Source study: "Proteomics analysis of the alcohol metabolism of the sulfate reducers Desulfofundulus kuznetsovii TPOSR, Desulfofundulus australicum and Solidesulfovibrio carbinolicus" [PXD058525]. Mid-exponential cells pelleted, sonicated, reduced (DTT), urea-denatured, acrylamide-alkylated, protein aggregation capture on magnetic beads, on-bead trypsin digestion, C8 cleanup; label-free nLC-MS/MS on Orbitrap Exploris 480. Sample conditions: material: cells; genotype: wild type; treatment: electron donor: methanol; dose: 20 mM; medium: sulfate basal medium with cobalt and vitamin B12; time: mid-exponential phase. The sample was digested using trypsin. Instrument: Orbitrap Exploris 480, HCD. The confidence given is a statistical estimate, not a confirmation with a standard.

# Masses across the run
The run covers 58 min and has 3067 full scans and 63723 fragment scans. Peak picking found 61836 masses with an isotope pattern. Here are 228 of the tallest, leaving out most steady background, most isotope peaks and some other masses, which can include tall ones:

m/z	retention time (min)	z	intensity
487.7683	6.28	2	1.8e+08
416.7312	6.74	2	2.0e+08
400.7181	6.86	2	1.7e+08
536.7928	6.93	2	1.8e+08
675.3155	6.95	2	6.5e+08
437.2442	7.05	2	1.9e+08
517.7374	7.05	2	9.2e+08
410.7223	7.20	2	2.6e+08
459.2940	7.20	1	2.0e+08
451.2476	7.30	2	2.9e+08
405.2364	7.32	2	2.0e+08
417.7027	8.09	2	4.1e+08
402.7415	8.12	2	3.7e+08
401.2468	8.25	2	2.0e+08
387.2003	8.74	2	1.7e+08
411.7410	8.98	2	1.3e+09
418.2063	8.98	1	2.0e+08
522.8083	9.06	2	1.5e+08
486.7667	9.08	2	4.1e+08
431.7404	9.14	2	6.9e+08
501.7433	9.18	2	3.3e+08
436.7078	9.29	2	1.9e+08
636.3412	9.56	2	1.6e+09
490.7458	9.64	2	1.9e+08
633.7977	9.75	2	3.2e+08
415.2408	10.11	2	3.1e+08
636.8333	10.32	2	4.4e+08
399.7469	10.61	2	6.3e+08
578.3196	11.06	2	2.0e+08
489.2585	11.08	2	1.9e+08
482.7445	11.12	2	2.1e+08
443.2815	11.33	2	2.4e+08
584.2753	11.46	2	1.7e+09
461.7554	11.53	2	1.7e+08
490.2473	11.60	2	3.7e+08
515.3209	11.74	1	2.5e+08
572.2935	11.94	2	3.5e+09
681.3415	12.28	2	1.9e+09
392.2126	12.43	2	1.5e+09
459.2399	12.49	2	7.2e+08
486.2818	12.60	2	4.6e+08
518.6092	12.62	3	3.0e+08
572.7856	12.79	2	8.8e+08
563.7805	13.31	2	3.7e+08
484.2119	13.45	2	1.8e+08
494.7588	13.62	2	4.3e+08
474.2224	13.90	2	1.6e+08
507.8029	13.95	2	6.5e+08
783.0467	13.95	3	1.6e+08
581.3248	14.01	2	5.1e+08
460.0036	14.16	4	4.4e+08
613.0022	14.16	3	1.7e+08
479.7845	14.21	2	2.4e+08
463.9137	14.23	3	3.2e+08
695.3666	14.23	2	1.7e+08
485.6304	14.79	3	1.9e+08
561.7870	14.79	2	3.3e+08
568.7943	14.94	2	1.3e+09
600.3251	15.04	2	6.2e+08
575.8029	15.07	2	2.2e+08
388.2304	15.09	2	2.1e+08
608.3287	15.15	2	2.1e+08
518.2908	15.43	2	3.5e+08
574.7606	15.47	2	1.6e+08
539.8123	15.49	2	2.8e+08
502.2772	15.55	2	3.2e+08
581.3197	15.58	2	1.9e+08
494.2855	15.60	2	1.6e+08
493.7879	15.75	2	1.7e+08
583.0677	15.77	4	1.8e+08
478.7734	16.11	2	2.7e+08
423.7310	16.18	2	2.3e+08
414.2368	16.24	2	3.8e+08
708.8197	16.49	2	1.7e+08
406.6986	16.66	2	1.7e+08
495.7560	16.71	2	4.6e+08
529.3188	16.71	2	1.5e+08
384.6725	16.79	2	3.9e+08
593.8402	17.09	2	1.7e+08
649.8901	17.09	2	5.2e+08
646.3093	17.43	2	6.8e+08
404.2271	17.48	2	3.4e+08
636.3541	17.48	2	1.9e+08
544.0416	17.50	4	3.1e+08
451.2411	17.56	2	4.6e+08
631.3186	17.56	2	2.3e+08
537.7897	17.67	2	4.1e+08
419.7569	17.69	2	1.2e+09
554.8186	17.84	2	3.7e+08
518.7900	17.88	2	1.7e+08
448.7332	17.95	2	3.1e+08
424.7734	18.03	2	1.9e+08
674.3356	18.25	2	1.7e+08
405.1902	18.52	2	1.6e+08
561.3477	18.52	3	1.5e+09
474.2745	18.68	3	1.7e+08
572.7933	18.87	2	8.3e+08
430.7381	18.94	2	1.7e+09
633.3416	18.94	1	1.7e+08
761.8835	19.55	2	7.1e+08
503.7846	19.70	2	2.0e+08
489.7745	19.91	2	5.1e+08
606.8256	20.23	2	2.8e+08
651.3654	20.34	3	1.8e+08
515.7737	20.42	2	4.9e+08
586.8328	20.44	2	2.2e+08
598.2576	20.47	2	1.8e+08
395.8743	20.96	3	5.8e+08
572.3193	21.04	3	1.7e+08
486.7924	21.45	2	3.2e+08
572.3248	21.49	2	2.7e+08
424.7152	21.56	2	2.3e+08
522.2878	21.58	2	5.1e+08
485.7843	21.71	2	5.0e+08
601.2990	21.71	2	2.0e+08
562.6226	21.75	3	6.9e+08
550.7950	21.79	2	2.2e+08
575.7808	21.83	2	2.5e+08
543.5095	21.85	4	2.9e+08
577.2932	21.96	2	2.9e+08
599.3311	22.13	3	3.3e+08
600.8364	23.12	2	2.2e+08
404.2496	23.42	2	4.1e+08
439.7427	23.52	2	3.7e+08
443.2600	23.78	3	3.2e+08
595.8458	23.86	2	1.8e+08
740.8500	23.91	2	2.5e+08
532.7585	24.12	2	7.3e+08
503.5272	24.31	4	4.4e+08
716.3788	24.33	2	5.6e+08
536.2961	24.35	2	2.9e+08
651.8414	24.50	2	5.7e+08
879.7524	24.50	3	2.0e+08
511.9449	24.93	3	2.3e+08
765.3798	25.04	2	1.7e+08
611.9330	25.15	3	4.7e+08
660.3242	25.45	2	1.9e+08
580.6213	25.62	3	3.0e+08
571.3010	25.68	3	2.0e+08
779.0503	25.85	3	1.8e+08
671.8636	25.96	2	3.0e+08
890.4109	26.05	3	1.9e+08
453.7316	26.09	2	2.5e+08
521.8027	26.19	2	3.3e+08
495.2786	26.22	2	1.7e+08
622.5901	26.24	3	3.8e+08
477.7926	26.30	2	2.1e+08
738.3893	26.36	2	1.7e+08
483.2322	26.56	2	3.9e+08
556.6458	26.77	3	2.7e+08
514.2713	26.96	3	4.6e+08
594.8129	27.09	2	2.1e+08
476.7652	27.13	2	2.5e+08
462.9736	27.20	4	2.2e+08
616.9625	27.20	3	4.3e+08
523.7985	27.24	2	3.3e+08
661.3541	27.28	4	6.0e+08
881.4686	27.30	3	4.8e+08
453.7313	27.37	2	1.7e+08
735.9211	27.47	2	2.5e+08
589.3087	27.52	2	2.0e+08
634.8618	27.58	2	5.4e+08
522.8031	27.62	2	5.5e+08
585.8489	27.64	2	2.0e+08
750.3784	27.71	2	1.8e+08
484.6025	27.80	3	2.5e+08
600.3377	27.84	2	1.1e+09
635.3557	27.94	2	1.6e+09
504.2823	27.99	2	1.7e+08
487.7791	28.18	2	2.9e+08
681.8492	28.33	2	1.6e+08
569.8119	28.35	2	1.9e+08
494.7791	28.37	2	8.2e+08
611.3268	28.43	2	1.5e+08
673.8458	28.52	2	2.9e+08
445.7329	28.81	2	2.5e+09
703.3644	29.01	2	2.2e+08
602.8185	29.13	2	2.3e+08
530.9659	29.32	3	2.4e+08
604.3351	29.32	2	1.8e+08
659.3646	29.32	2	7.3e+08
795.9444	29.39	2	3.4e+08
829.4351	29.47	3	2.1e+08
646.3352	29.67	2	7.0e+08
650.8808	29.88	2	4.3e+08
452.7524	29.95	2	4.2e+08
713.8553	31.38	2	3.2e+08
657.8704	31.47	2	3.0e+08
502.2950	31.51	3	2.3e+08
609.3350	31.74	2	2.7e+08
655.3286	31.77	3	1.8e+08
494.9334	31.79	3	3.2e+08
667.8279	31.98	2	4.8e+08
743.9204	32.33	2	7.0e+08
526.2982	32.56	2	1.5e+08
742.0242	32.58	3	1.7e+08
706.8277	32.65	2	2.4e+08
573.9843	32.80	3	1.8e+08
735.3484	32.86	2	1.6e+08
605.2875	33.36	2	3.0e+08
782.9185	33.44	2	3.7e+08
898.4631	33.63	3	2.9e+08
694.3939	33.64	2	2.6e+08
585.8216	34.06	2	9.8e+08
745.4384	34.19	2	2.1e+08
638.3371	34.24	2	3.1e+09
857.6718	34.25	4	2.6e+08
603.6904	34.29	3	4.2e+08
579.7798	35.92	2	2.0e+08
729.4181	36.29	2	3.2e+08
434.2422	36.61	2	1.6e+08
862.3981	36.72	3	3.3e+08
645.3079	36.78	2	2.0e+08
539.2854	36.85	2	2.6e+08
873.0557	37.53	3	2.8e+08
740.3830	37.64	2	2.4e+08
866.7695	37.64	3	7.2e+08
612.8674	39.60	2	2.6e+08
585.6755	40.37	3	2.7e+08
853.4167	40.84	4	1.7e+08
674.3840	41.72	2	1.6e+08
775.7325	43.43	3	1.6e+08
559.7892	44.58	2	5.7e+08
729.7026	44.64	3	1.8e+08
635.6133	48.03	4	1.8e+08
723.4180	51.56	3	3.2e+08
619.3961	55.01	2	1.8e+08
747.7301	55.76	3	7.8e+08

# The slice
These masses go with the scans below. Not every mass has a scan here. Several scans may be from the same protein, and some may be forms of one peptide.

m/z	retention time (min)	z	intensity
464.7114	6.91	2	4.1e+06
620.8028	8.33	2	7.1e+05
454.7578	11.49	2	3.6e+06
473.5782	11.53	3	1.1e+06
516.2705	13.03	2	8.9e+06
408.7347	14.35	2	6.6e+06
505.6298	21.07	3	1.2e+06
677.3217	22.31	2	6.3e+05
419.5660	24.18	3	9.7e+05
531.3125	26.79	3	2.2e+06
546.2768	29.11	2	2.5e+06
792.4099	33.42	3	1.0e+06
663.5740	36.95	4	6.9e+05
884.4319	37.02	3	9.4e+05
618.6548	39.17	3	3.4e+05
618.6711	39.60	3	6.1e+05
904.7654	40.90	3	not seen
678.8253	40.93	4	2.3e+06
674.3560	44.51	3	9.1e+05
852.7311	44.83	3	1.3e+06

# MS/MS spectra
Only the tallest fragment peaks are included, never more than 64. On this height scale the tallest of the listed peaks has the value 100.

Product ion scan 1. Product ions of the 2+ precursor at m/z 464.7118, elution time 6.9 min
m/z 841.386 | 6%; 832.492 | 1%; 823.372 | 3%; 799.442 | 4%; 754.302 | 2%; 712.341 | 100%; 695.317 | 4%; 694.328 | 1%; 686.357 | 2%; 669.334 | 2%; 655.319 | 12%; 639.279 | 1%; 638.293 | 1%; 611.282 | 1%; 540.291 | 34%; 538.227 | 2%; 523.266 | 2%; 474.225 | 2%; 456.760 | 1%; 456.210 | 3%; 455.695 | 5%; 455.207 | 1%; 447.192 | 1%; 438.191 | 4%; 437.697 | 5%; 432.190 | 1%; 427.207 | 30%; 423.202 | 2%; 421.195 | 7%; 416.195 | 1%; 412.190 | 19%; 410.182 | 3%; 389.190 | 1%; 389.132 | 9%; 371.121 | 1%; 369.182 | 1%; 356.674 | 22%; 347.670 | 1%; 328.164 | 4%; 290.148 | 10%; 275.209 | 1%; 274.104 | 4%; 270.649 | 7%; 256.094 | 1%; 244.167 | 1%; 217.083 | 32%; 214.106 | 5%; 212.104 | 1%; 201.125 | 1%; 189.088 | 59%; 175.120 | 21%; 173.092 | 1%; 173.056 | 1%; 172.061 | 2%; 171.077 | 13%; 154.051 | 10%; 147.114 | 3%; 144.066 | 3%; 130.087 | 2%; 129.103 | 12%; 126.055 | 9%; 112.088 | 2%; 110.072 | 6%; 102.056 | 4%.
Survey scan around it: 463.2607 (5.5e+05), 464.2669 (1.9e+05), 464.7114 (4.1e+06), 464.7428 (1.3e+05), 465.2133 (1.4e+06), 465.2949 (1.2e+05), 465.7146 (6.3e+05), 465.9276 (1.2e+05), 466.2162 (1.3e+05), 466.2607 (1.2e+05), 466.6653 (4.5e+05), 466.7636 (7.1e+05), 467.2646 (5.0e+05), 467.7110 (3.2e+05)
Explained peaks:
  175.120 y1+
  290.148 y2+
  427.207 y3+
  540.291 y4+
  270.649 y4++
  655.319 y5+
  328.164 y5++
  712.341 y6+
  356.674 y6++
  841.386 y7+
  421.195 y7++
  217.083 b2+
  274.104 b3+
  389.132 b4+
  639.279 b6+
  754.302 b7+
  410.182 y3-NH3+
  523.266 y4-NH3+
  638.293 y5-NH3+
  694.328 y6-H2O+
  695.317 y6-NH3+
  347.670 y6-H2O++
  823.372 y7-H2O+
  412.190 y7-H2O++
  256.094 b3-H2O+
  371.121 b4-H2O+
  189.088 a2+
  611.282 a6+
  173.056 int. GD
  423.202 int. GDIH
  102.056 Imm-E
  110.072 Imm-H
  112.088 Imm-R-NH3
Assignment: SEGDIHDR
Reliability: 99%
Competing matches: none close
Source protein: Cytochrome d ubiquinol oxidase subunit II (cydB, A0A4V0YR02, Solidesulfovibrio carbinolicus)

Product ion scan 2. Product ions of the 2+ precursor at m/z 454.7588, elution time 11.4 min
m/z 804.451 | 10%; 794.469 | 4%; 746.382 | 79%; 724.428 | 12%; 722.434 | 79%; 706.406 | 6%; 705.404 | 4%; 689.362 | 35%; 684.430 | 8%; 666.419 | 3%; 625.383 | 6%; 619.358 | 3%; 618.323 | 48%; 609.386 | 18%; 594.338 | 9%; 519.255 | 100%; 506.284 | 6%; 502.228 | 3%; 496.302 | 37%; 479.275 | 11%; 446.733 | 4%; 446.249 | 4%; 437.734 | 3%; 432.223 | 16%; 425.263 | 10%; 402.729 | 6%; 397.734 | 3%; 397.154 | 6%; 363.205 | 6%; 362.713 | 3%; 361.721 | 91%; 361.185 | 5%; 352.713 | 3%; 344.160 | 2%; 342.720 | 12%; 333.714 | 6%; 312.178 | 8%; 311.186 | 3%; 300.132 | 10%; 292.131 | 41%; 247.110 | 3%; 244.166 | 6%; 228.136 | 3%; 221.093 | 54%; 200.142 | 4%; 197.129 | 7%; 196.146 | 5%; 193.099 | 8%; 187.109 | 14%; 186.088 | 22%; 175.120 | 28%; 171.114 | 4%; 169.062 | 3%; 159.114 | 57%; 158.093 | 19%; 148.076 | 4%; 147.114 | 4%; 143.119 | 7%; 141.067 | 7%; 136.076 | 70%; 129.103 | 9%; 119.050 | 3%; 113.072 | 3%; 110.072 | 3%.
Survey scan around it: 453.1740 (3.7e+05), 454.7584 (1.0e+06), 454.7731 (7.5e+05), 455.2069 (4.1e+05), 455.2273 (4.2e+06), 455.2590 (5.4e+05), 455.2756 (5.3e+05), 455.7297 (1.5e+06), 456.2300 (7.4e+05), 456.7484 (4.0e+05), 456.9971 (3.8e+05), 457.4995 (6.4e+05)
Explained peaks:
  175.120 y1+
  312.178 y2+
  425.263 y3+
  496.302 y4+
  609.386 y5+
  794.469 y7+
  397.734 y7++
  186.088 b2+
  300.132 b3+
  479.275 y4-NH3+
  706.406 y6-NH3+
  169.062 b2-NH3+
  158.093 a2+
  446.249 p-NH3++
  110.072 Imm-H
Assignment: NANIALHR
Reliability: 99%
Competing matches: none close
Source protein: Histidine kinase (C3Y92_00640, A0A4P6HHJ8, Solidesulfovibrio carbinolicus)
Probably co-isolated: YGAVSAADR, 2+, precursor 455.23. Ions: b2+ 221.093, b3+ 292.131, y3+ 361.185, y4+ 432.223, y5+ 519.255, y6+ 618.323, y7+ 689.362, y8+ 746.382

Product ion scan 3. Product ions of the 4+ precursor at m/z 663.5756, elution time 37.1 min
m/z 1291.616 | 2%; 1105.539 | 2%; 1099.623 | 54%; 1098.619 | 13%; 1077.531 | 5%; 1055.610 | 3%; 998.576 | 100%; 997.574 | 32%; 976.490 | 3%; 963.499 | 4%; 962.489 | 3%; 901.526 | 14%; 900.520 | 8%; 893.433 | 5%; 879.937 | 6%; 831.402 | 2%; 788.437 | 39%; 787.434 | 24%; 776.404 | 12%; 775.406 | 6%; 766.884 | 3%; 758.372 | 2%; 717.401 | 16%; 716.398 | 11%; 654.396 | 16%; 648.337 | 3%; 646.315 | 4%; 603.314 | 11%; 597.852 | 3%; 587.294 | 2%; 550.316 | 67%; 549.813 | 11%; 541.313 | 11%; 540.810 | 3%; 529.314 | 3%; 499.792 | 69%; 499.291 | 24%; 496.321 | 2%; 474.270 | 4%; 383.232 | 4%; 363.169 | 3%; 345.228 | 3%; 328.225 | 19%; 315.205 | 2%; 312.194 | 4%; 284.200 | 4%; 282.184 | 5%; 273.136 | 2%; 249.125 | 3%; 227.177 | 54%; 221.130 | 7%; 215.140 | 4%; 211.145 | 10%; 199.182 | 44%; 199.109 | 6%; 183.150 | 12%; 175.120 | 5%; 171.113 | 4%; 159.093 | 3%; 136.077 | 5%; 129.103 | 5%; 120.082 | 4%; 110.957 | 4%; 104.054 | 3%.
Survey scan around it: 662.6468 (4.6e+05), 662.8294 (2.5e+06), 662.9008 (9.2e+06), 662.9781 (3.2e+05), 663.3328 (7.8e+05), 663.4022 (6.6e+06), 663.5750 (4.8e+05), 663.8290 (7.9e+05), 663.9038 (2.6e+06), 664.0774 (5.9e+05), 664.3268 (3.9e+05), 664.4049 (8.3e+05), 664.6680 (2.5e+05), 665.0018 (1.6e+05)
Explained peaks:
  175.120 y1+
  529.314 y4+
  976.490 y8+
  1105.539 y9+
  1291.616 y10+
  646.315 y10++
  766.884 y12++
  831.402 y13++
  879.937 y14++
  648.337 b6+
  893.433 b8+
  758.372 y12-NH3++
  104.054 Imm-M
  136.077 Imm-Y
  159.093 Imm-W
Assignment: YKGLGEMNPEQLWETTMNPEKR
Reliability: 90%
Competing matches: none close
Source protein: DNA gyrase subunit B (gyrB, A0A4V0YQB4, Solidesulfovibrio carbinolicus)
Probably co-isolated: LITPIAIEEGLR, 2+, precursor 662.90. Ions: b2+ 227.177, b3+ 328.225, y3+ 345.228, y4+ 474.270, y5+ 603.314, y6+ 716.398, y7+ 787.434, y8+ 900.520, y9+ 997.574, y10+ 1098.619

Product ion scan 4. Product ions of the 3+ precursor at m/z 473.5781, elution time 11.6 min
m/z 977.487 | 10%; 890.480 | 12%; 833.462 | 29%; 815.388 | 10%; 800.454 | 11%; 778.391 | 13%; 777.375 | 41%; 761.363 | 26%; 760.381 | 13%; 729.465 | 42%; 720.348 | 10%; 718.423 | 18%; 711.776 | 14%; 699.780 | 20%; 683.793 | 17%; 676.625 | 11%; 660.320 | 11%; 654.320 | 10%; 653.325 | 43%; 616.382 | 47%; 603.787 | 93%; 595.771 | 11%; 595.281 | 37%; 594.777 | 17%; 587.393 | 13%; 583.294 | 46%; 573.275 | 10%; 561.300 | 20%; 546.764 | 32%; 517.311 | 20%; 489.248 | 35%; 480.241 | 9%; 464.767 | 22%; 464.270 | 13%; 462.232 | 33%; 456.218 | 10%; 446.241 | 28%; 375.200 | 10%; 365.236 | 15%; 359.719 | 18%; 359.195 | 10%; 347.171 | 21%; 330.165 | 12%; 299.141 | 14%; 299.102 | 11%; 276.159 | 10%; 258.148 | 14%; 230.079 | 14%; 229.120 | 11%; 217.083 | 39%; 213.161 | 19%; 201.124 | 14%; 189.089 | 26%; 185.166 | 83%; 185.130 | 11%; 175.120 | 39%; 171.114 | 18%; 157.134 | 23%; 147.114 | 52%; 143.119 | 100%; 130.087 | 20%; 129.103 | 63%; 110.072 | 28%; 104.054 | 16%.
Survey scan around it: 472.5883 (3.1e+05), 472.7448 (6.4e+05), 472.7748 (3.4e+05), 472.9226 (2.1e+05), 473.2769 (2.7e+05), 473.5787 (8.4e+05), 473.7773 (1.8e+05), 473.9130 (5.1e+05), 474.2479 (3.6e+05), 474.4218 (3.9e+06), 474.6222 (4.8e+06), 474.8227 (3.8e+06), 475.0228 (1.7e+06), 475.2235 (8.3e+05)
Explained peaks:
  175.120 y1+
  347.171 y3+
  446.241 y4+
  583.294 y5+
  720.348 y6+
  777.375 y7+
  977.487 y9+
  489.248 y9++
  546.764 y10++
  603.787 y11++
  653.325 y12++
  213.161 b2+
  480.241 y9-H2O++
  594.777 y11-H2O++
  595.281 y11-NH3++
  185.166 a2+
  258.148 int. SLG
  110.072 Imm-H
Assignment: IVNDSLGHHVGDR
Reliability: 99%
Competing matches: none close
Source protein: Histidine kinase (C3Y92_00640, A0A4P6HHJ8, Solidesulfovibrio carbinolicus)

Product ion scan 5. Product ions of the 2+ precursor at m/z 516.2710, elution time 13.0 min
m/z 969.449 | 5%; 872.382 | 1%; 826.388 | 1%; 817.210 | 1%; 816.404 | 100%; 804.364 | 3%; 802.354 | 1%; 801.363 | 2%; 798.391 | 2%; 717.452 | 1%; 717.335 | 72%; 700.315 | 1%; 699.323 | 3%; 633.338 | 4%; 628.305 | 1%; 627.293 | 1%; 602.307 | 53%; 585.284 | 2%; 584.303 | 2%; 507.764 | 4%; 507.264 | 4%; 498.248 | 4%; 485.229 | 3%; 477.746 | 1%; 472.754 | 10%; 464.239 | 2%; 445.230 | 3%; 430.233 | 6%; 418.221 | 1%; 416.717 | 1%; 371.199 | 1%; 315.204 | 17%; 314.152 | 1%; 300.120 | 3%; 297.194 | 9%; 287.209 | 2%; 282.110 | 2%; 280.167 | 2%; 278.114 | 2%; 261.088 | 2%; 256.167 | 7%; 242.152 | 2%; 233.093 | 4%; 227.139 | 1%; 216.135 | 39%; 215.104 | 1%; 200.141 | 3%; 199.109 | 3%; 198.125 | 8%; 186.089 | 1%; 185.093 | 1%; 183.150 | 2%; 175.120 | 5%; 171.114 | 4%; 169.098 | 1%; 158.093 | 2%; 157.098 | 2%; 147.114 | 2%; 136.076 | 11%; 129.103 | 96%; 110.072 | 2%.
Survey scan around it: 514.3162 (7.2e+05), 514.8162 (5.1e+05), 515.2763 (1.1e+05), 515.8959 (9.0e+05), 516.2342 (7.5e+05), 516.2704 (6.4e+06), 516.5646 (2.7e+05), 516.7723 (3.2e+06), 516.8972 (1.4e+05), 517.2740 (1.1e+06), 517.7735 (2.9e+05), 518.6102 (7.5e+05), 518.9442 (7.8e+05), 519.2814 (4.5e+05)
Explained peaks:
  175.120 y1+
  418.221 y3+
  602.307 y5+
  717.335 y6+
  816.404 y7+
  472.754 y8++
  216.135 b2+
  315.204 b3+
  430.233 b4+
  158.093 y1-NH3+
  498.248 y4-NH3+
  584.303 y5-H2O+
  585.284 y5-NH3+
  699.323 y6-H2O+
  700.315 y6-NH3+
  798.391 y7-H2O+
  464.239 y8-NH3++
  198.125 b2-H2O+
  199.109 b2-NH3+
  297.194 b3-H2O+
  287.209 a3+
  507.264 p-H2O++
  157.098 int. SP-CO
  185.093 int. SP
  215.104 int. VD
  282.110 int. DSP-H2O
  300.120 int. DSP
  507.764 p-H2O++ M+1
Assignment: SKVDSPGWR
Reliability: 99%
Competing matches: none close
Source protein: Cytochrome d ubiquinol oxidase subunit II (cydB, A0A4V0YR02, Solidesulfovibrio carbinolicus)

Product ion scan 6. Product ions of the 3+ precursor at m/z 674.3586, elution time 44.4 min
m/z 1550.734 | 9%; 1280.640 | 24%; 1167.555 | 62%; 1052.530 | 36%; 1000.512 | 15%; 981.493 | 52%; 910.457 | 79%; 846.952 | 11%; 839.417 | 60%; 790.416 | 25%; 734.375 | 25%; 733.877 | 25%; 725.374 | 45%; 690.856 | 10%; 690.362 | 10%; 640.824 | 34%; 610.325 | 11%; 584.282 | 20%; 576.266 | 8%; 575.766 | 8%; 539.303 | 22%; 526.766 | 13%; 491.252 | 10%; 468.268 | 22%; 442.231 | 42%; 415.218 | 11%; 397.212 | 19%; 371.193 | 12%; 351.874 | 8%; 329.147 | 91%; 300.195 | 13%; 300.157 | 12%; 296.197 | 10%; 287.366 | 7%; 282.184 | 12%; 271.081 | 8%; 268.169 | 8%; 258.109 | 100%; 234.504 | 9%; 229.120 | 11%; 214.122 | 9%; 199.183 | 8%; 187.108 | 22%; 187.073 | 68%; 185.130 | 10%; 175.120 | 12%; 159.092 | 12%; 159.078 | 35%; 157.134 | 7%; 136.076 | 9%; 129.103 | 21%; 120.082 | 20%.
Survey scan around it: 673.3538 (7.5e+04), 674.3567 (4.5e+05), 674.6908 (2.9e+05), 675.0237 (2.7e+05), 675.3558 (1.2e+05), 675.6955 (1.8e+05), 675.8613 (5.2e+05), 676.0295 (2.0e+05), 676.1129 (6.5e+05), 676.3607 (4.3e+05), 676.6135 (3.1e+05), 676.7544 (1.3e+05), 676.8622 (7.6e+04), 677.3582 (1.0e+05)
Explained peaks:
  175.120 y1+
  468.268 y4+
  539.303 y5+
  725.374 y7+
  839.417 y8+
  910.457 y9+
  981.493 y10+
  491.252 y10++
  1052.530 y11+
  526.766 y11++
  1167.555 y12+
  584.282 y12++
  1280.640 y13+
  640.824 y13++
  690.362 y14++
  733.877 y15++
  790.416 y16++
  846.952 y17++
  187.073 b2+
  258.109 b3+
  329.147 b4+
  442.231 b5+
  575.766 y12-NH3++
  159.078 a2+
  157.134 int. AL-CO
  185.130 int. AL
  187.108 int. SV
  214.122 int. AAA
  229.120 int. ID
  282.184 int. LSV-H2O
  300.157 int. IDA
  300.195 int. LSV
  371.193 int. IDAA
  415.218 int. SVID
  576.266 y12-NH3++ M+1
  734.375 y15++ M+1
Assignment: DAAALLSVIDAAANGEAGHVR
Reliability: 99%
Competing matches: none close
Source protein: Histidine kinase (C3Y92_00640, A0A4P6HHJ8, Solidesulfovibrio carbinolicus)

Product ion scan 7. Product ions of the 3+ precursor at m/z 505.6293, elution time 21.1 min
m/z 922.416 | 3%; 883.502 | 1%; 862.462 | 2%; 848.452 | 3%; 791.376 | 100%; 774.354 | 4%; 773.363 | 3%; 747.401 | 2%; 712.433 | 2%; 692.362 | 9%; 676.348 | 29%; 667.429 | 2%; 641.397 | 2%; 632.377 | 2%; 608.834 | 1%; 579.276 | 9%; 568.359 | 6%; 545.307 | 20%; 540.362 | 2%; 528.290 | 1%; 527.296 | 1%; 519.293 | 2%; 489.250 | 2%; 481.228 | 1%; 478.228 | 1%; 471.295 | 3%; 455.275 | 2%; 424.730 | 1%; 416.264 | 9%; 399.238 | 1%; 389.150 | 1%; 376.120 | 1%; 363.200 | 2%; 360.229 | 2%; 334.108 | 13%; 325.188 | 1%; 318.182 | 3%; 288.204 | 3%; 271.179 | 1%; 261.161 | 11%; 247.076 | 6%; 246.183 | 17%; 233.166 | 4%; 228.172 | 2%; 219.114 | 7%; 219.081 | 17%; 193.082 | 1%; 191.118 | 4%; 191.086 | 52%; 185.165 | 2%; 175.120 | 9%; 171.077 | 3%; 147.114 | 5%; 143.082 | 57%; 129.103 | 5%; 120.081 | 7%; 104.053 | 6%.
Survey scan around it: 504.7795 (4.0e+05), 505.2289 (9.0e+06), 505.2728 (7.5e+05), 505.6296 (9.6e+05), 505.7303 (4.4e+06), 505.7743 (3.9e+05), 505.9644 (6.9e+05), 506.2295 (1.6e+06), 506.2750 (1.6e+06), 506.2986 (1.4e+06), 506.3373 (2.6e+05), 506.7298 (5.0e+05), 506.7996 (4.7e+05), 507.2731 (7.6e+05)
Explained peaks:
  147.114 y1+
  519.293 y4+
  632.377 y5+
  747.401 y6+
  848.452 y7+
  424.730 y7++
  455.275 b5+
  568.359 b6+
  667.429 b7+
  883.502 b9+
  129.103 y1-H2O+
  191.118 b4-NH3++
  540.362 a6+
Assignment: RLAGGIVTDITDRK
Reliability: 90%
Competing matches: none close
Source protein: Histidine kinase (C3Y92_00640, A0A4P6HHJ8, Solidesulfovibrio carbinolicus)
Probably co-isolated: SMDMEQLR, 2+, precursor 505.23. Ions: y1+ 175.120, b2+ 219.081, y2+ 288.204, b3+ 334.108, y3+ 416.264, y4+ 545.307, y5+ 676.348, y6+ 791.376, y7+ 922.416

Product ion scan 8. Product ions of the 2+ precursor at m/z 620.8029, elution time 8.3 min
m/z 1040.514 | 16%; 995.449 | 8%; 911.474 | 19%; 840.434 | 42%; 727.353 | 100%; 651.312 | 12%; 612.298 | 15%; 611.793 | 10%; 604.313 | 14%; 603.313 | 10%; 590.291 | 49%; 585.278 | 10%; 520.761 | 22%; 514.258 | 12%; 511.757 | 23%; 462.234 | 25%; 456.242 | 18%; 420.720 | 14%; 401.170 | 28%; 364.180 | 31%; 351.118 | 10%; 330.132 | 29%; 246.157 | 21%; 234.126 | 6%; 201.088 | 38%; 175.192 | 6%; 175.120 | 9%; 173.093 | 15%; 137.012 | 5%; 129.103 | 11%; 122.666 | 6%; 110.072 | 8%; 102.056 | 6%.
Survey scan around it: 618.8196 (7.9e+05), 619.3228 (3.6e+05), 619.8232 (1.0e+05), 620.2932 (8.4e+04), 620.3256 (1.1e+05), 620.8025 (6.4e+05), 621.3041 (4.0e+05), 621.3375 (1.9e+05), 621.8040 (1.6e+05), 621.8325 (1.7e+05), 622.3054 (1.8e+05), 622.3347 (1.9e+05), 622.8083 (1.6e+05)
Explained peaks:
  175.120 y1+
  246.157 y2+
  462.234 y4+
  590.291 y5+
  727.353 y6+
  364.180 y6++
  840.434 y7+
  420.720 y7++
  911.474 y8+
  456.242 y8++
  1040.514 y9+
  520.761 y9++
  585.278 y10++
  201.088 b2+
  330.132 b3+
  401.170 b4+
  514.258 b5+
  651.312 b6+
  995.449 b9+
  511.757 y9-H2O++
  173.093 a2+
  611.793 p-H2O++
  102.056 Imm-E
  110.072 Imm-H
Assignment: AEEALHQSEAR
Reliability: 99%
Competing matches: none close
Source protein: Histidine kinase (C3Y92_00640, A0A4P6HHJ8, Solidesulfovibrio carbinolicus)

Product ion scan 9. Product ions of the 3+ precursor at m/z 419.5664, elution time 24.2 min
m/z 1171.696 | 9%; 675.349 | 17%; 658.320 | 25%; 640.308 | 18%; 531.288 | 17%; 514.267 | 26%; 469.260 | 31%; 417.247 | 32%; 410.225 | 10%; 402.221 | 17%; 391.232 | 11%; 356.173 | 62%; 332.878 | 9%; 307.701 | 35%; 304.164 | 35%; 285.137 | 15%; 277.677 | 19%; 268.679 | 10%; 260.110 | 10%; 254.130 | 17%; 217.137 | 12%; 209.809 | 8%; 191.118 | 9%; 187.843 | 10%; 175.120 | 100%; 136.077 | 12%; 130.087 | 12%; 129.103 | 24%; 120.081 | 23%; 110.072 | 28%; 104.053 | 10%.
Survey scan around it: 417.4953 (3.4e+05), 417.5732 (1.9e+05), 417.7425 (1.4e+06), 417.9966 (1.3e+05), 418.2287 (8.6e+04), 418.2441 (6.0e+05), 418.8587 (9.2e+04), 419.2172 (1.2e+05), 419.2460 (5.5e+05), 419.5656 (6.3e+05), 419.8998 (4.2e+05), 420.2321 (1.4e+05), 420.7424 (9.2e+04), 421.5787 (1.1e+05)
Explained peaks:
  175.120 y1+
  304.164 y2+
  417.247 y3+
  531.288 y4+
  675.349 y6+
  356.173 b3+
  469.260 b4+
  514.267 y4-NH3+
  658.320 y6-NH3+
  191.118 a2+
  285.137 int. FH
  110.072 Imm-H
  120.081 Imm-F
Assignment: AFHIIGSNLER
Reliability: 99%
Competing matches: none close
Source protein: Phosphate uptake regulator PhoU (C3Y92_08255, A0A4P6HJ59, Solidesulfovibrio carbinolicus)

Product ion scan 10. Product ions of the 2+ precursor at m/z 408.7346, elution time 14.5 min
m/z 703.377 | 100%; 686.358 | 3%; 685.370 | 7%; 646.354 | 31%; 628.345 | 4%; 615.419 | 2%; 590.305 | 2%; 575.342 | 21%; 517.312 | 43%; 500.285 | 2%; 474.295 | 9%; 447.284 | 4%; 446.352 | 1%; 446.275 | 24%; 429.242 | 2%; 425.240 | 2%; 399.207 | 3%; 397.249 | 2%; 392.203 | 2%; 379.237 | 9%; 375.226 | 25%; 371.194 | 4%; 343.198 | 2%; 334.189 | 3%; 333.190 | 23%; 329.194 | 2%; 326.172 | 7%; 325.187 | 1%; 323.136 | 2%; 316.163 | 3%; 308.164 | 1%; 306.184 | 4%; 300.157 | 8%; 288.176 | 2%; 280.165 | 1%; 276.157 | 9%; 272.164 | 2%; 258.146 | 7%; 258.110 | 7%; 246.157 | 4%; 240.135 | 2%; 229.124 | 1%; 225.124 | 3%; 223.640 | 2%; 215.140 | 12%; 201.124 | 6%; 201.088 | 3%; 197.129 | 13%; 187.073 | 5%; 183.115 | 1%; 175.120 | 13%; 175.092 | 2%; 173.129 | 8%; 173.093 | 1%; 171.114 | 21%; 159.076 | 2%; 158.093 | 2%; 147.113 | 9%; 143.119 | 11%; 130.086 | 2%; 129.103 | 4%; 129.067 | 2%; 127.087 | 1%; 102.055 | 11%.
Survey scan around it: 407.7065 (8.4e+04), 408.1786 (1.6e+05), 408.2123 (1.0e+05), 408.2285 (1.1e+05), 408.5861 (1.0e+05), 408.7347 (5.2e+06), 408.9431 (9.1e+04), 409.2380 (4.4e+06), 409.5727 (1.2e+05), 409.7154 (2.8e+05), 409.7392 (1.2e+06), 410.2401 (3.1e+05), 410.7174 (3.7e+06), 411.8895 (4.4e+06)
Explained peaks:
  175.120 y1+
  246.157 y2+
  333.190 y3+
  446.275 y4+
  223.640 y4++
  517.312 y5+
  646.354 y6+
  703.377 y7+
  171.114 b2+
  300.157 b3+
  371.194 b4+
  158.093 y1-NH3+
  316.163 y3-NH3+
  500.285 y5-NH3+
  628.345 y6-H2O+
  685.370 y7-H2O+
  143.119 a2+
  272.164 a3+
  343.198 a4+
  159.076 int. SA
  173.093 int. EA-CO
  173.129 int. LS-CO
  183.115 int. LS-H2O
  187.073 int. GE
  201.088 int. EA
  201.124 int. LS
  258.110 int. GEA
  102.055 Imm-E
Assignment: LGEALSAR
Reliability: 99%
Competing matches: none close
Source protein: Damage-inducible protein CinA (C3Y92_18515, A0A4P6HPB1, Solidesulfovibrio carbinolicus)

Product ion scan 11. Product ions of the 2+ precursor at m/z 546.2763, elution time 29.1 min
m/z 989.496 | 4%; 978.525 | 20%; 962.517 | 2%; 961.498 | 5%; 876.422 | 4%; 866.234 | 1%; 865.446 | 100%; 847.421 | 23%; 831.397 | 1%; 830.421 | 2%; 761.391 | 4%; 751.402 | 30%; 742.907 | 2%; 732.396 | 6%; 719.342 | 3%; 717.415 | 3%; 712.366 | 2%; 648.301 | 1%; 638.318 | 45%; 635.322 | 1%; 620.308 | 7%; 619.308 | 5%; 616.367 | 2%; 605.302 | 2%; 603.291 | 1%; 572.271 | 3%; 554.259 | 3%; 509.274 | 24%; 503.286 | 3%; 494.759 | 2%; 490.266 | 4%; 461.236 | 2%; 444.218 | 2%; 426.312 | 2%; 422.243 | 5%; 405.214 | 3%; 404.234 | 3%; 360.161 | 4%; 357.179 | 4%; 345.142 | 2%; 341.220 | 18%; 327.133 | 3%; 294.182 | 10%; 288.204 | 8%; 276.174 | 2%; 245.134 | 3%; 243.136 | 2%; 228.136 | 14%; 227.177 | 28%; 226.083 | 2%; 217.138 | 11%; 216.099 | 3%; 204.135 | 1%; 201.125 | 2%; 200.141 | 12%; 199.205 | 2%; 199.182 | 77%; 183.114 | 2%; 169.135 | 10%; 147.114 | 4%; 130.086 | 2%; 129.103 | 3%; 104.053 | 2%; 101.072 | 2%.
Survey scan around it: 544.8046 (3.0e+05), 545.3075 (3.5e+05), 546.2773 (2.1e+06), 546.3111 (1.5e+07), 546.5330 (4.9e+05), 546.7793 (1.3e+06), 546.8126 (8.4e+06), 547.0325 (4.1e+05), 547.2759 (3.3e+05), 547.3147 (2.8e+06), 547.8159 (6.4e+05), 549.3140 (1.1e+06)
Explained peaks:
  288.204 y2+
  490.266 y4+
  619.308 y5+
  732.396 y6+
  847.421 y7+
  245.134 b2+
  360.161 b3+
  217.138 a2+
  104.053 Imm-M
Assignment: LMDLESDLR
Reliability: 90%
Competing matches: none close
Source protein: Histidine kinase (C3Y92_00640, A0A4P6HHJ8, Solidesulfovibrio carbinolicus)
Probably co-isolated: LLNIESQFK, 2+, precursor 546.31. Ions: y1+ 147.114, b2+ 227.177, y2+ 294.182, b3+ 341.220, y3+ 422.243, y4+ 509.274, y5+ 638.318, y6+ 751.402, y7+ 865.446

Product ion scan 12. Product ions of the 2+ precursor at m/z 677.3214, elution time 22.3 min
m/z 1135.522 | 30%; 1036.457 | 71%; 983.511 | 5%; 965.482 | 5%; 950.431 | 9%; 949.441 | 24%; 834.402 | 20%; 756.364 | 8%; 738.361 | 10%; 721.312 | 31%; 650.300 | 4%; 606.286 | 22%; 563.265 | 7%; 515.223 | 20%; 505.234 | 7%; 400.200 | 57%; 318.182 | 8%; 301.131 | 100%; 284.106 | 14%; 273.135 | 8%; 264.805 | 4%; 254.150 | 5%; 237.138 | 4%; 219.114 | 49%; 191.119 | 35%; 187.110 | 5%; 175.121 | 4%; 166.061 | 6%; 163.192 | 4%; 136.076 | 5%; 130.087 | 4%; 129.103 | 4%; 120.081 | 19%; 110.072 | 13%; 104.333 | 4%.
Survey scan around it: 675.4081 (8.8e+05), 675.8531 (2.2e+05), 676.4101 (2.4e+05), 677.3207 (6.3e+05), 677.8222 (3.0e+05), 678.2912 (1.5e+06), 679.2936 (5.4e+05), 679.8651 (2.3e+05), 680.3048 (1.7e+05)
Explained peaks:
  175.121 y1+
  505.234 y4+
  606.286 y5+
  721.312 y6+
  834.402 y7+
  949.441 y8+
  1036.457 y9+
  1135.522 y10+
  219.114 b2+
  318.182 b3+
  400.200 y3-H2O+
  191.119 a2+
  187.110 int. VS
  120.081 Imm-F
Assignment: AFVSDLDTSENR
Reliability: 99%
Competing matches: none close
Source protein: Histidine kinase (C3Y92_00640, A0A4P6HHJ8, Solidesulfovibrio carbinolicus)

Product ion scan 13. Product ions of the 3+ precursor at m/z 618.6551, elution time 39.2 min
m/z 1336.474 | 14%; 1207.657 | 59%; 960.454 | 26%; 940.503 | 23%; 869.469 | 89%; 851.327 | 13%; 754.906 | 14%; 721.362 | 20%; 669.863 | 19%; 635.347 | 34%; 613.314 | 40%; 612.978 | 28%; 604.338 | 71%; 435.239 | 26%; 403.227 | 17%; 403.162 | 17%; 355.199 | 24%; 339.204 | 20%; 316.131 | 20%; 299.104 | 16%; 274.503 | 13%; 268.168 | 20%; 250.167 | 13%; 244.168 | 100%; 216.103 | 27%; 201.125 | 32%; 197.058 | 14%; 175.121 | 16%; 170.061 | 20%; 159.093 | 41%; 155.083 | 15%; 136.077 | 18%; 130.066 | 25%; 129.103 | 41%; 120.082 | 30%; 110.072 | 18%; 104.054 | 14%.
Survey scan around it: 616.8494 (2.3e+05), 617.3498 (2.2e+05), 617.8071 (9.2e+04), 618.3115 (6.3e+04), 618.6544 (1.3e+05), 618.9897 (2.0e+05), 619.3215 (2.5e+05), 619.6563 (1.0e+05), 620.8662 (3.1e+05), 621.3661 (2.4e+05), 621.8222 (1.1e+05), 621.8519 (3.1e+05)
Explained peaks:
  175.121 y1+
  635.347 y5+
  869.469 y7+
  435.239 y7++
  940.503 y8+
  1207.657 y11+
  604.338 y11++
  669.863 y12++
  316.131 b2+
  403.162 b3+
  612.978 p-NH3+++
  155.083 int. PG
  201.125 int. SL
  268.168 int. PGL
  339.204 int. PGLA
  104.054 Imm-M
  110.072 Imm-H
  120.082 Imm-F
  159.093 Imm-W
  613.314 p-NH3+++ M+1
Assignment: WESLMPGLAPHLEAFR
Reliability: 99%
Competing matches: none close
Source protein: Phosphate uptake regulator PhoU (C3Y92_08255, A0A4P6HJ59, Solidesulfovibrio carbinolicus)

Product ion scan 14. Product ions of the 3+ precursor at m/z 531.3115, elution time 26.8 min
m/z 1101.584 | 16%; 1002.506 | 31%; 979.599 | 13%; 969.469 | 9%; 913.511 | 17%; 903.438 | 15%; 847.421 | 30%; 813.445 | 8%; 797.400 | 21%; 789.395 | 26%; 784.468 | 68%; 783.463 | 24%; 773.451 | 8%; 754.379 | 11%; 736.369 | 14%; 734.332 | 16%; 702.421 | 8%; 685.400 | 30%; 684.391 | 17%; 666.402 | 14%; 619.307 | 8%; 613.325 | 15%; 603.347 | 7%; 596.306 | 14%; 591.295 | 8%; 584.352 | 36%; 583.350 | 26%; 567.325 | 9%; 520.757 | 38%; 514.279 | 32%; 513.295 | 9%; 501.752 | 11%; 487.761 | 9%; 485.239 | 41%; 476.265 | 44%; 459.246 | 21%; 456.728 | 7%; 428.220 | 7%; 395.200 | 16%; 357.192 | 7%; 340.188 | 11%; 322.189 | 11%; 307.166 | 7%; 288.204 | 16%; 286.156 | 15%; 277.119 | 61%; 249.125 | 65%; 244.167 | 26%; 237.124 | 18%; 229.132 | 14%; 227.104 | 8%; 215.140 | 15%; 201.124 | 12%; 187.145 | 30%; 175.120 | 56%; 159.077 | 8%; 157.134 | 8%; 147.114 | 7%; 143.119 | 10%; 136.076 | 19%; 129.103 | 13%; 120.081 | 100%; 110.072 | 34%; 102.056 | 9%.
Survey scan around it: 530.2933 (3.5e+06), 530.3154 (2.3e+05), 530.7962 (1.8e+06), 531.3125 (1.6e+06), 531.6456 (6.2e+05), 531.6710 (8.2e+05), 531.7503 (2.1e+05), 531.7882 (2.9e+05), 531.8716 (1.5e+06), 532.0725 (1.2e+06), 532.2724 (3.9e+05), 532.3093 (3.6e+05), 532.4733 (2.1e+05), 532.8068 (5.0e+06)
Explained peaks:
  175.120 y1+
  322.189 y2+
  476.265 y4+
  613.325 y5+
  307.166 y5++
  813.445 y7+
  567.325 b5+
  666.402 b6+
  979.599 b9+
  340.188 int. LPE
  102.056 Imm-E
  110.072 Imm-H
  120.081 Imm-F
Assignment: ARLPEVLTVHPGFR
Reliability: 99%
Competing matches: none close
Source protein: Phosphate uptake regulator PhoU (C3Y92_08255, A0A4P6HJ59, Solidesulfovibrio carbinolicus)
Probably co-isolated: LAGQRDDFVVLDADVAGGTGTHHFR, 5+, precursor 531.67. Ions: y3+ 459.246, y4+ 596.306, y6+ 754.379, b8+ 903.438, y9+ 969.469, b9+ 1002.506

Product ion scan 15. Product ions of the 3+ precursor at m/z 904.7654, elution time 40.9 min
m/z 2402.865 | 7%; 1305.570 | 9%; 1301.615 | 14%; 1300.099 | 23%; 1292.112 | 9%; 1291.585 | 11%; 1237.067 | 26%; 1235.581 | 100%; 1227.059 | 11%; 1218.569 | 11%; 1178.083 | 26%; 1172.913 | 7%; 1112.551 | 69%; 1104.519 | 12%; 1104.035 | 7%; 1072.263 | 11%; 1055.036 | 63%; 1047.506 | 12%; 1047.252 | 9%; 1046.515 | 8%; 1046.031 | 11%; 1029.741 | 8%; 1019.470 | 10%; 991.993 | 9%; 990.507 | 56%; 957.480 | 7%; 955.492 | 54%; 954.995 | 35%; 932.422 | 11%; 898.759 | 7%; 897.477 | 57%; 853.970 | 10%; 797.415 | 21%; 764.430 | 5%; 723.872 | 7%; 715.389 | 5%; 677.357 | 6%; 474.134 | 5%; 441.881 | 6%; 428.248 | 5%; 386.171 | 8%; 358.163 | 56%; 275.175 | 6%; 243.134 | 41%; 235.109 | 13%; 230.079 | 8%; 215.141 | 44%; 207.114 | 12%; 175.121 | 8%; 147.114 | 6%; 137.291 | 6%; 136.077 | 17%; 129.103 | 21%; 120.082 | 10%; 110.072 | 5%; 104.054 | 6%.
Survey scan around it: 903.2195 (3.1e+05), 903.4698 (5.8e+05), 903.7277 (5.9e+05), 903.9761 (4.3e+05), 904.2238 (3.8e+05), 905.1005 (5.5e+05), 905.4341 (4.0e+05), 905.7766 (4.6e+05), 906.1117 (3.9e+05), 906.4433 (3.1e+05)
Explained peaks:
  175.121 y1+
  723.872 y12++
  797.415 y13++
  853.970 y14++
  897.477 y15++
  954.995 y16++
  990.507 y17++
  1055.036 y18++
  1112.551 y19++
  1178.083 y20++
  1235.581 y21++
  1300.099 y22++
  243.134 b2+
  358.163 b3+
  428.248 y3-NH3+
  1046.031 y18-H2O++
  1046.515 y18-NH3++
  1104.035 y19-NH3++
  1227.059 y21-NH3++
  1291.585 y22-NH3++
  215.141 a2+
  898.759 p-H2O+++
  207.114 int. FS-CO
  235.109 int. FS
  104.054 Imm-M
  120.082 Imm-F
  955.492 y16++ M+1
Assignment: IEDMDEADSIFSQLMGEKVENRR
Reliability: 99%
Competing matches: none close
Source protein: DNA gyrase subunit B (gyrB, A0A4V0YQB4, Solidesulfovibrio carbinolicus)

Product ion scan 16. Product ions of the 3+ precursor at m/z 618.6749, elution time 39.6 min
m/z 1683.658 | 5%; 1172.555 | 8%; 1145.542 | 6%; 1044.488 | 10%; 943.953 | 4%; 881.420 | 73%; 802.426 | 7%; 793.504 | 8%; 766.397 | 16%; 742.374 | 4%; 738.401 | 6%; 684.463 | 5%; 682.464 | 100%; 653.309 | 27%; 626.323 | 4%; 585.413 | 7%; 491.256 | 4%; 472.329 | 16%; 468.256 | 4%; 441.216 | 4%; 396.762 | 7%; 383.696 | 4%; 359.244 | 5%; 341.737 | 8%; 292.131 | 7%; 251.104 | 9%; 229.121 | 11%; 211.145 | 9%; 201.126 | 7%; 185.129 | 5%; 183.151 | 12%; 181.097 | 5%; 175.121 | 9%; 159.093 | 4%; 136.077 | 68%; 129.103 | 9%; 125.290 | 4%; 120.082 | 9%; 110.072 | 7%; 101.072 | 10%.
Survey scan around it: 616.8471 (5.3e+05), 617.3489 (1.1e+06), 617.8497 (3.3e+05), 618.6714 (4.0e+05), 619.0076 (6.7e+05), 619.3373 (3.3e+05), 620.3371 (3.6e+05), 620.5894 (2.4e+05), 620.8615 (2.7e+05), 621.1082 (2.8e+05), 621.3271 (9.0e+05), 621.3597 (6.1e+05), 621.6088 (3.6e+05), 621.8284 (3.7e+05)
Explained peaks:
  175.121 y1+
  359.244 y3+
  472.329 y4+
  585.413 y5+
  682.464 y6+
  341.737 y6++
  653.309 b5+
  766.397 b6+
  881.420 b7+
  441.216 b7++
  1044.488 b8+
  1172.555 b9+
  793.504 y7-NH3+
  738.401 a6+
  183.151 int. PI-CO
  185.129 int. LA
  201.126 int. LD-CO
  211.145 int. PI
  229.121 int. LD
  292.131 int. YQ
  101.072 Imm-Q
  120.082 Imm-F
  136.077 Imm-Y
Assignment: RGEFYLDYQPILALR
Reliability: 99%
Competing matches: none close
Source protein: Histidine kinase (C3Y92_00640, A0A4P6HHJ8, Solidesulfovibrio carbinolicus)

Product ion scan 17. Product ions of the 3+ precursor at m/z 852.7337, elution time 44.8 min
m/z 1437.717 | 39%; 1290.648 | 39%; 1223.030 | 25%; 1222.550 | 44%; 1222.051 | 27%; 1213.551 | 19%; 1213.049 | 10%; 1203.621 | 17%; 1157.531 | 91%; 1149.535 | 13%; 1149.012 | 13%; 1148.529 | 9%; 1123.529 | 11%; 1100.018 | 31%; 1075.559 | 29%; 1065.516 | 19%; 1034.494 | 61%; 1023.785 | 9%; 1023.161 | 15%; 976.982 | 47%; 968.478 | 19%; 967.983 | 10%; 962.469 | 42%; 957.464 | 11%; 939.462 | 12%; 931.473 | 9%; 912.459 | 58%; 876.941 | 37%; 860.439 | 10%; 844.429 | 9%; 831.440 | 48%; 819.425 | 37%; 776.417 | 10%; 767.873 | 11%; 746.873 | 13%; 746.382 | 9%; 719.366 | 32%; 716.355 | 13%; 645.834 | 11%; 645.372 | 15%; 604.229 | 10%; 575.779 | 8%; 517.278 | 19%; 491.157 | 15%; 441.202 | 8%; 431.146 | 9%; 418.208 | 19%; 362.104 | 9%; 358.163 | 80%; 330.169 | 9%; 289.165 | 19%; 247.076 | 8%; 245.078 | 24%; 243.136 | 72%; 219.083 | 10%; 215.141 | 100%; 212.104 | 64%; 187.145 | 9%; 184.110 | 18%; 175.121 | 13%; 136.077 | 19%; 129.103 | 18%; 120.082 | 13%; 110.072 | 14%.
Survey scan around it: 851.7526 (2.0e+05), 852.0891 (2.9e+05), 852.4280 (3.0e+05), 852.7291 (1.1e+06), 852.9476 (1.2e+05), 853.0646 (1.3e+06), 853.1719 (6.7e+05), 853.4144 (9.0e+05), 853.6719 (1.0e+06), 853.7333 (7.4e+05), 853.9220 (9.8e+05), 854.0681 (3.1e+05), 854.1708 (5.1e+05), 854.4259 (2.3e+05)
Relative to scan 15, the neutral mass is about 156.10 Da lighter. Shared peaks include that scan's b2+, b3+ and y1+. Moved by the same mass, divided by the ion's charge: scan 15's y12++ to 645.834 (y11++ here), y13++ to 719.366 (y12++ here), y15++ to 819.425 (y14++ here), y16++ to 876.941 (y15++ here), y17++ to 912.459 (y16++ here).
Explained peaks:
  175.121 y1+
  289.165 y2+
  418.208 y3+
  517.278 y4+
  645.372 y5+
  831.440 y7+
  962.469 y8+
  1075.559 y9+
  1203.621 y10+
  1290.648 y11+
  645.834 y11++
  1437.717 y12+
  719.366 y12++
  819.425 y14++
  876.941 y15++
  912.459 y16++
  976.982 y17++
  1034.494 y18++
  1100.018 y19++
  1157.531 y20++
  1222.051 y21++
  243.136 b2+
  358.163 b3+
  604.229 b5+
  967.983 y17-H2O++
  968.478 y17-NH3++
  1148.529 y20-H2O++
  1149.012 y20-NH3++
  1213.049 y21-H2O++
  1213.551 y21-NH3++
  215.141 a2+
  330.169 a3+
  219.083 int. DM-CO
  245.078 int. ED
  247.076 int. DM
  362.104 int. DMD
  431.146 int. DEAD
  120.082 Imm-F
  1222.550 y21++ M+1
Assignment: IEDMDEADSIFSQLMGEKVENR
Reliability: 99%
Competing matches: none close
Source protein: DNA gyrase subunit B (gyrB, A0A4V0YQB4, Solidesulfovibrio carbinolicus)

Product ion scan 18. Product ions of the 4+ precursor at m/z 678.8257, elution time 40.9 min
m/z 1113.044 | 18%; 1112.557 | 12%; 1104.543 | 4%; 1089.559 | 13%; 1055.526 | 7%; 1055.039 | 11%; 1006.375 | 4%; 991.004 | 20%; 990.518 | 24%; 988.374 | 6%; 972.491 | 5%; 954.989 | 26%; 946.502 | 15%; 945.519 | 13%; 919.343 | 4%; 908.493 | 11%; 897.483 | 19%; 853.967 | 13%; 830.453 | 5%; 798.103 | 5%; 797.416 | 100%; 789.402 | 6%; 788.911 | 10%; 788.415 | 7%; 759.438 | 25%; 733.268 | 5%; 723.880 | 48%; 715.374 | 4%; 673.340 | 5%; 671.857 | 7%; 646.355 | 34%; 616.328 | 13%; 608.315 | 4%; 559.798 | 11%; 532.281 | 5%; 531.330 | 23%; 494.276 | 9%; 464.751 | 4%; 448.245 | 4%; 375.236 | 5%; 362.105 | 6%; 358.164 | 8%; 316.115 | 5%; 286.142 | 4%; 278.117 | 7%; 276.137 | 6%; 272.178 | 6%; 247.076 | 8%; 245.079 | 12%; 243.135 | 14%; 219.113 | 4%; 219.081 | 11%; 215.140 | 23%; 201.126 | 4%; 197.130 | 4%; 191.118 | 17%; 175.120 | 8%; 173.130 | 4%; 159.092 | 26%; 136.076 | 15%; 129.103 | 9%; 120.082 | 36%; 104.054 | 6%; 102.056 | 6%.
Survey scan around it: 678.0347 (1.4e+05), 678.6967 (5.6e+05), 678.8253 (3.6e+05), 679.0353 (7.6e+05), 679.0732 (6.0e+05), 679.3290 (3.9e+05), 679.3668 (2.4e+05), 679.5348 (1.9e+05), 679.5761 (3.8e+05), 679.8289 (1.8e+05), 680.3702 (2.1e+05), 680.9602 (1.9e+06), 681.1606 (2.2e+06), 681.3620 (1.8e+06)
Same neutral mass as scan 15, in a different charge state and at about the same time. Recurring here: that scan's y12++, y13++, y14++, y15++, y16++, y17++, y18++ and y19++.
Explained peaks:
  175.120 y1+
  494.276 y8++
  559.798 y9++
  616.328 y10++
  723.880 y12++
  797.416 y13++
  853.967 y14++
  897.483 y15++
  954.989 y16++
  990.518 y17++
  1055.039 y18++
  1112.557 y19++
  243.135 b2+
  358.164 b3+
  733.268 b6+
  919.343 b8+
  1006.375 b9+
  671.857 y11-NH3++
  715.374 y12-NH3++
  788.415 y13-H2O++
  788.911 y13-NH3++
  988.374 b9-H2O+
  215.140 a2+
  173.130 int. SI-CO
  201.126 int. SI
  219.081 int. DM-CO
  245.079 int. ED
  247.076 int. DM
  316.115 int. DEA
  362.105 int. DMD
  102.056 Imm-E
  104.054 Imm-M
  120.082 Imm-F
Assignment: IEDMDEADSIFSQLMGEKVENRR
Reliability: 99%
Competing matches: none close
Source protein: DNA gyrase subunit B (gyrB, A0A4V0YQB4, Solidesulfovibrio carbinolicus)
Probably co-isolated: AFGVEVKGDSVWLDGVLSR, 3+, precursor 678.70. Ions: b2+ 219.113, b3+ 276.137, y3+ 375.236, y5+ 531.330, y6+ 646.355, y7+ 759.438, y8+ 945.519, b11+ 1089.559

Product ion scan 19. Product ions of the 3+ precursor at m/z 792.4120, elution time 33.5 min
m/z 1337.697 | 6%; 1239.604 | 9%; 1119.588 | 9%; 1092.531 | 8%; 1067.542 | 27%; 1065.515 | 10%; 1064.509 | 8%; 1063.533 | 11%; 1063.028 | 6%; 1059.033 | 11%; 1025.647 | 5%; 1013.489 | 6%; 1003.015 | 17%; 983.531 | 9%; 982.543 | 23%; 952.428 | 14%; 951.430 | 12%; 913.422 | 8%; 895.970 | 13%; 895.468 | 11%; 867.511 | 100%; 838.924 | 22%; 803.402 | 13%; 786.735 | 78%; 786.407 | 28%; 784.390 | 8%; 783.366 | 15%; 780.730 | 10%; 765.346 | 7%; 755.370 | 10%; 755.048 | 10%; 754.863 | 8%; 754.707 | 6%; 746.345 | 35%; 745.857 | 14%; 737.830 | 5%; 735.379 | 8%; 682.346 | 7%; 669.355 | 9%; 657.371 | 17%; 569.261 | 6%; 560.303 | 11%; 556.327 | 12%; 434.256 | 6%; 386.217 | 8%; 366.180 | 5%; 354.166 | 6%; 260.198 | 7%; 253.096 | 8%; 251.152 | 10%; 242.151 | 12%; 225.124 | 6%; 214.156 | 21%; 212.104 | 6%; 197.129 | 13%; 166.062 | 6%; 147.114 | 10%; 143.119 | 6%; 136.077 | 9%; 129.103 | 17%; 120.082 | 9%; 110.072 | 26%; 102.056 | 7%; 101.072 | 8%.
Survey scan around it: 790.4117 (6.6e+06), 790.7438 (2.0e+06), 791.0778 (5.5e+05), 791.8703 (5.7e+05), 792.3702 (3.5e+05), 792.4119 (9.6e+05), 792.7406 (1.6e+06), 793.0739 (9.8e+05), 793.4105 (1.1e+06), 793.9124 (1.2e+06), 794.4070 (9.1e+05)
Explained peaks:
  386.217 y3+
  556.327 y5+
  657.371 y6+
  867.511 y8+
  434.256 y8++
  982.543 y9+
  1119.588 y10+
  560.303 y10++
  1337.697 y12+
  669.355 y12++
  803.402 y14++
  838.924 y15++
  895.468 y16++
  1003.015 y18++
  1067.542 y19++
  242.151 b2+
  754.863 b13++
  1059.033 y19-NH3++
  225.124 b2-NH3+
  354.166 b3-NH3+
  569.261 b5-NH3+
  682.346 b6-NH3+
  1092.531 b10-NH3+
  1239.604 b11-NH3+
  745.857 b13-H2O++
  746.345 b13-NH3++
  101.072 a1+
  214.156 a2+
  786.407 p-H2O+++
  786.735 p-NH3+++
  212.104 int. PN
  253.096 int. HD
  102.056 Imm-E
  110.072 Imm-H
  120.082 Imm-F
  755.370 b13++ M+1
  895.970 y16++ M+1
Assignment: QLESQLAHMAFHDPLTGLPNR
Reliability: 99%
Competing matches: none close
Source protein: Histidine kinase (C3Y92_00640, A0A4P6HHJ8, Solidesulfovibrio carbinolicus)

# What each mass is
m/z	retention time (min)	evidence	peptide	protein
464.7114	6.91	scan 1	SEGDIHDR	cydB
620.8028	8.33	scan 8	AEEALHQSEAR	Histidine kinase (A0A4P6HHJ8)
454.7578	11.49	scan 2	NANIALHR	Histidine kinase (A0A4P6HHJ8)
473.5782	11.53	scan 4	IVNDSLGHHVGDR	Histidine kinase (A0A4P6HHJ8)
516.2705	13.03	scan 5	SKVDSPGWR	cydB
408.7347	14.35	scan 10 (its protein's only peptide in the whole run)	LGEALSAR	Damage-inducible protein CinA (A0A4P6HPB1) (rests on one peptide)
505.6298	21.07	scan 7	RLAGGIVTDITDRK	Histidine kinase (A0A4P6HHJ8)
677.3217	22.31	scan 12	AFVSDLDTSENR	Histidine kinase (A0A4P6HHJ8)
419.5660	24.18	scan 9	AFHIIGSNLER	Phosphate uptake regulator PhoU (A0A4P6HJ59)
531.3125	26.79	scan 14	ARLPEVLTVHPGFR	Phosphate uptake regulator PhoU (A0A4P6HJ59)
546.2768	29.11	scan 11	LMDLESDLR	Histidine kinase (A0A4P6HHJ8)
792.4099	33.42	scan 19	QLESQLAHMAFHDPLTGLPNR	Histidine kinase (A0A4P6HHJ8)
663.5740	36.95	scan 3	YKGLGEMNPEQLWETTMNPEKR	gyrB
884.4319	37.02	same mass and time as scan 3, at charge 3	YKGLGEMNPEQLWETTMNPEKR	gyrB
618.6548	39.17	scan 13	WESLMPGLAPHLEAFR	Phosphate uptake regulator PhoU (A0A4P6HJ59)
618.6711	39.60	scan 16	RGEFYLDYQPILALR	Histidine kinase (A0A4P6HHJ8)
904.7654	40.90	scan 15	IEDMDEADSIFSQLMGEKVENRR	gyrB
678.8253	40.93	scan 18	IEDMDEADSIFSQLMGEKVENRR	gyrB
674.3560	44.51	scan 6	DAAALLSVIDAAANGEAGHVR	Histidine kinase (A0A4P6HHJ8)
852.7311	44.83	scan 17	IEDMDEADSIFSQLMGEKVENR	gyrB

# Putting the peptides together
- Scans 1 and 5: 2 peptides of Cytochrome d ubiquinol oxidase subunit II (cydB, A0A4V0YR02, Solidesulfovibrio carbinolicus). These scans cover residues 104-112 and 184-191 of its 342 residues.
- Scans 2, 4, 6, 7, 8, 11, 12, 16 and 19: 9 peptides of Histidine kinase (C3Y92_00640, A0A4P6HHJ8, Solidesulfovibrio carbinolicus). These scans cover residues 125-135, 187-207, 351-385, 419-431, 517-524, 547-555, 560-574 and 730-741 of its 804 residues.
- Scans 3, 15, 17 and 18: 3 peptides of DNA gyrase subunit B (gyrB, A0A4V0YQB4, Solidesulfovibrio carbinolicus). These scans cover residues 739-760 and 767-789 of its 804 residues.
- Scans 9, 13 and 14: 3 peptides of Phosphate uptake regulator PhoU (C3Y92_08255, A0A4P6HJ59, Solidesulfovibrio carbinolicus). These scans cover residues 75-85, 278-293 and 357-370 of its 543 residues.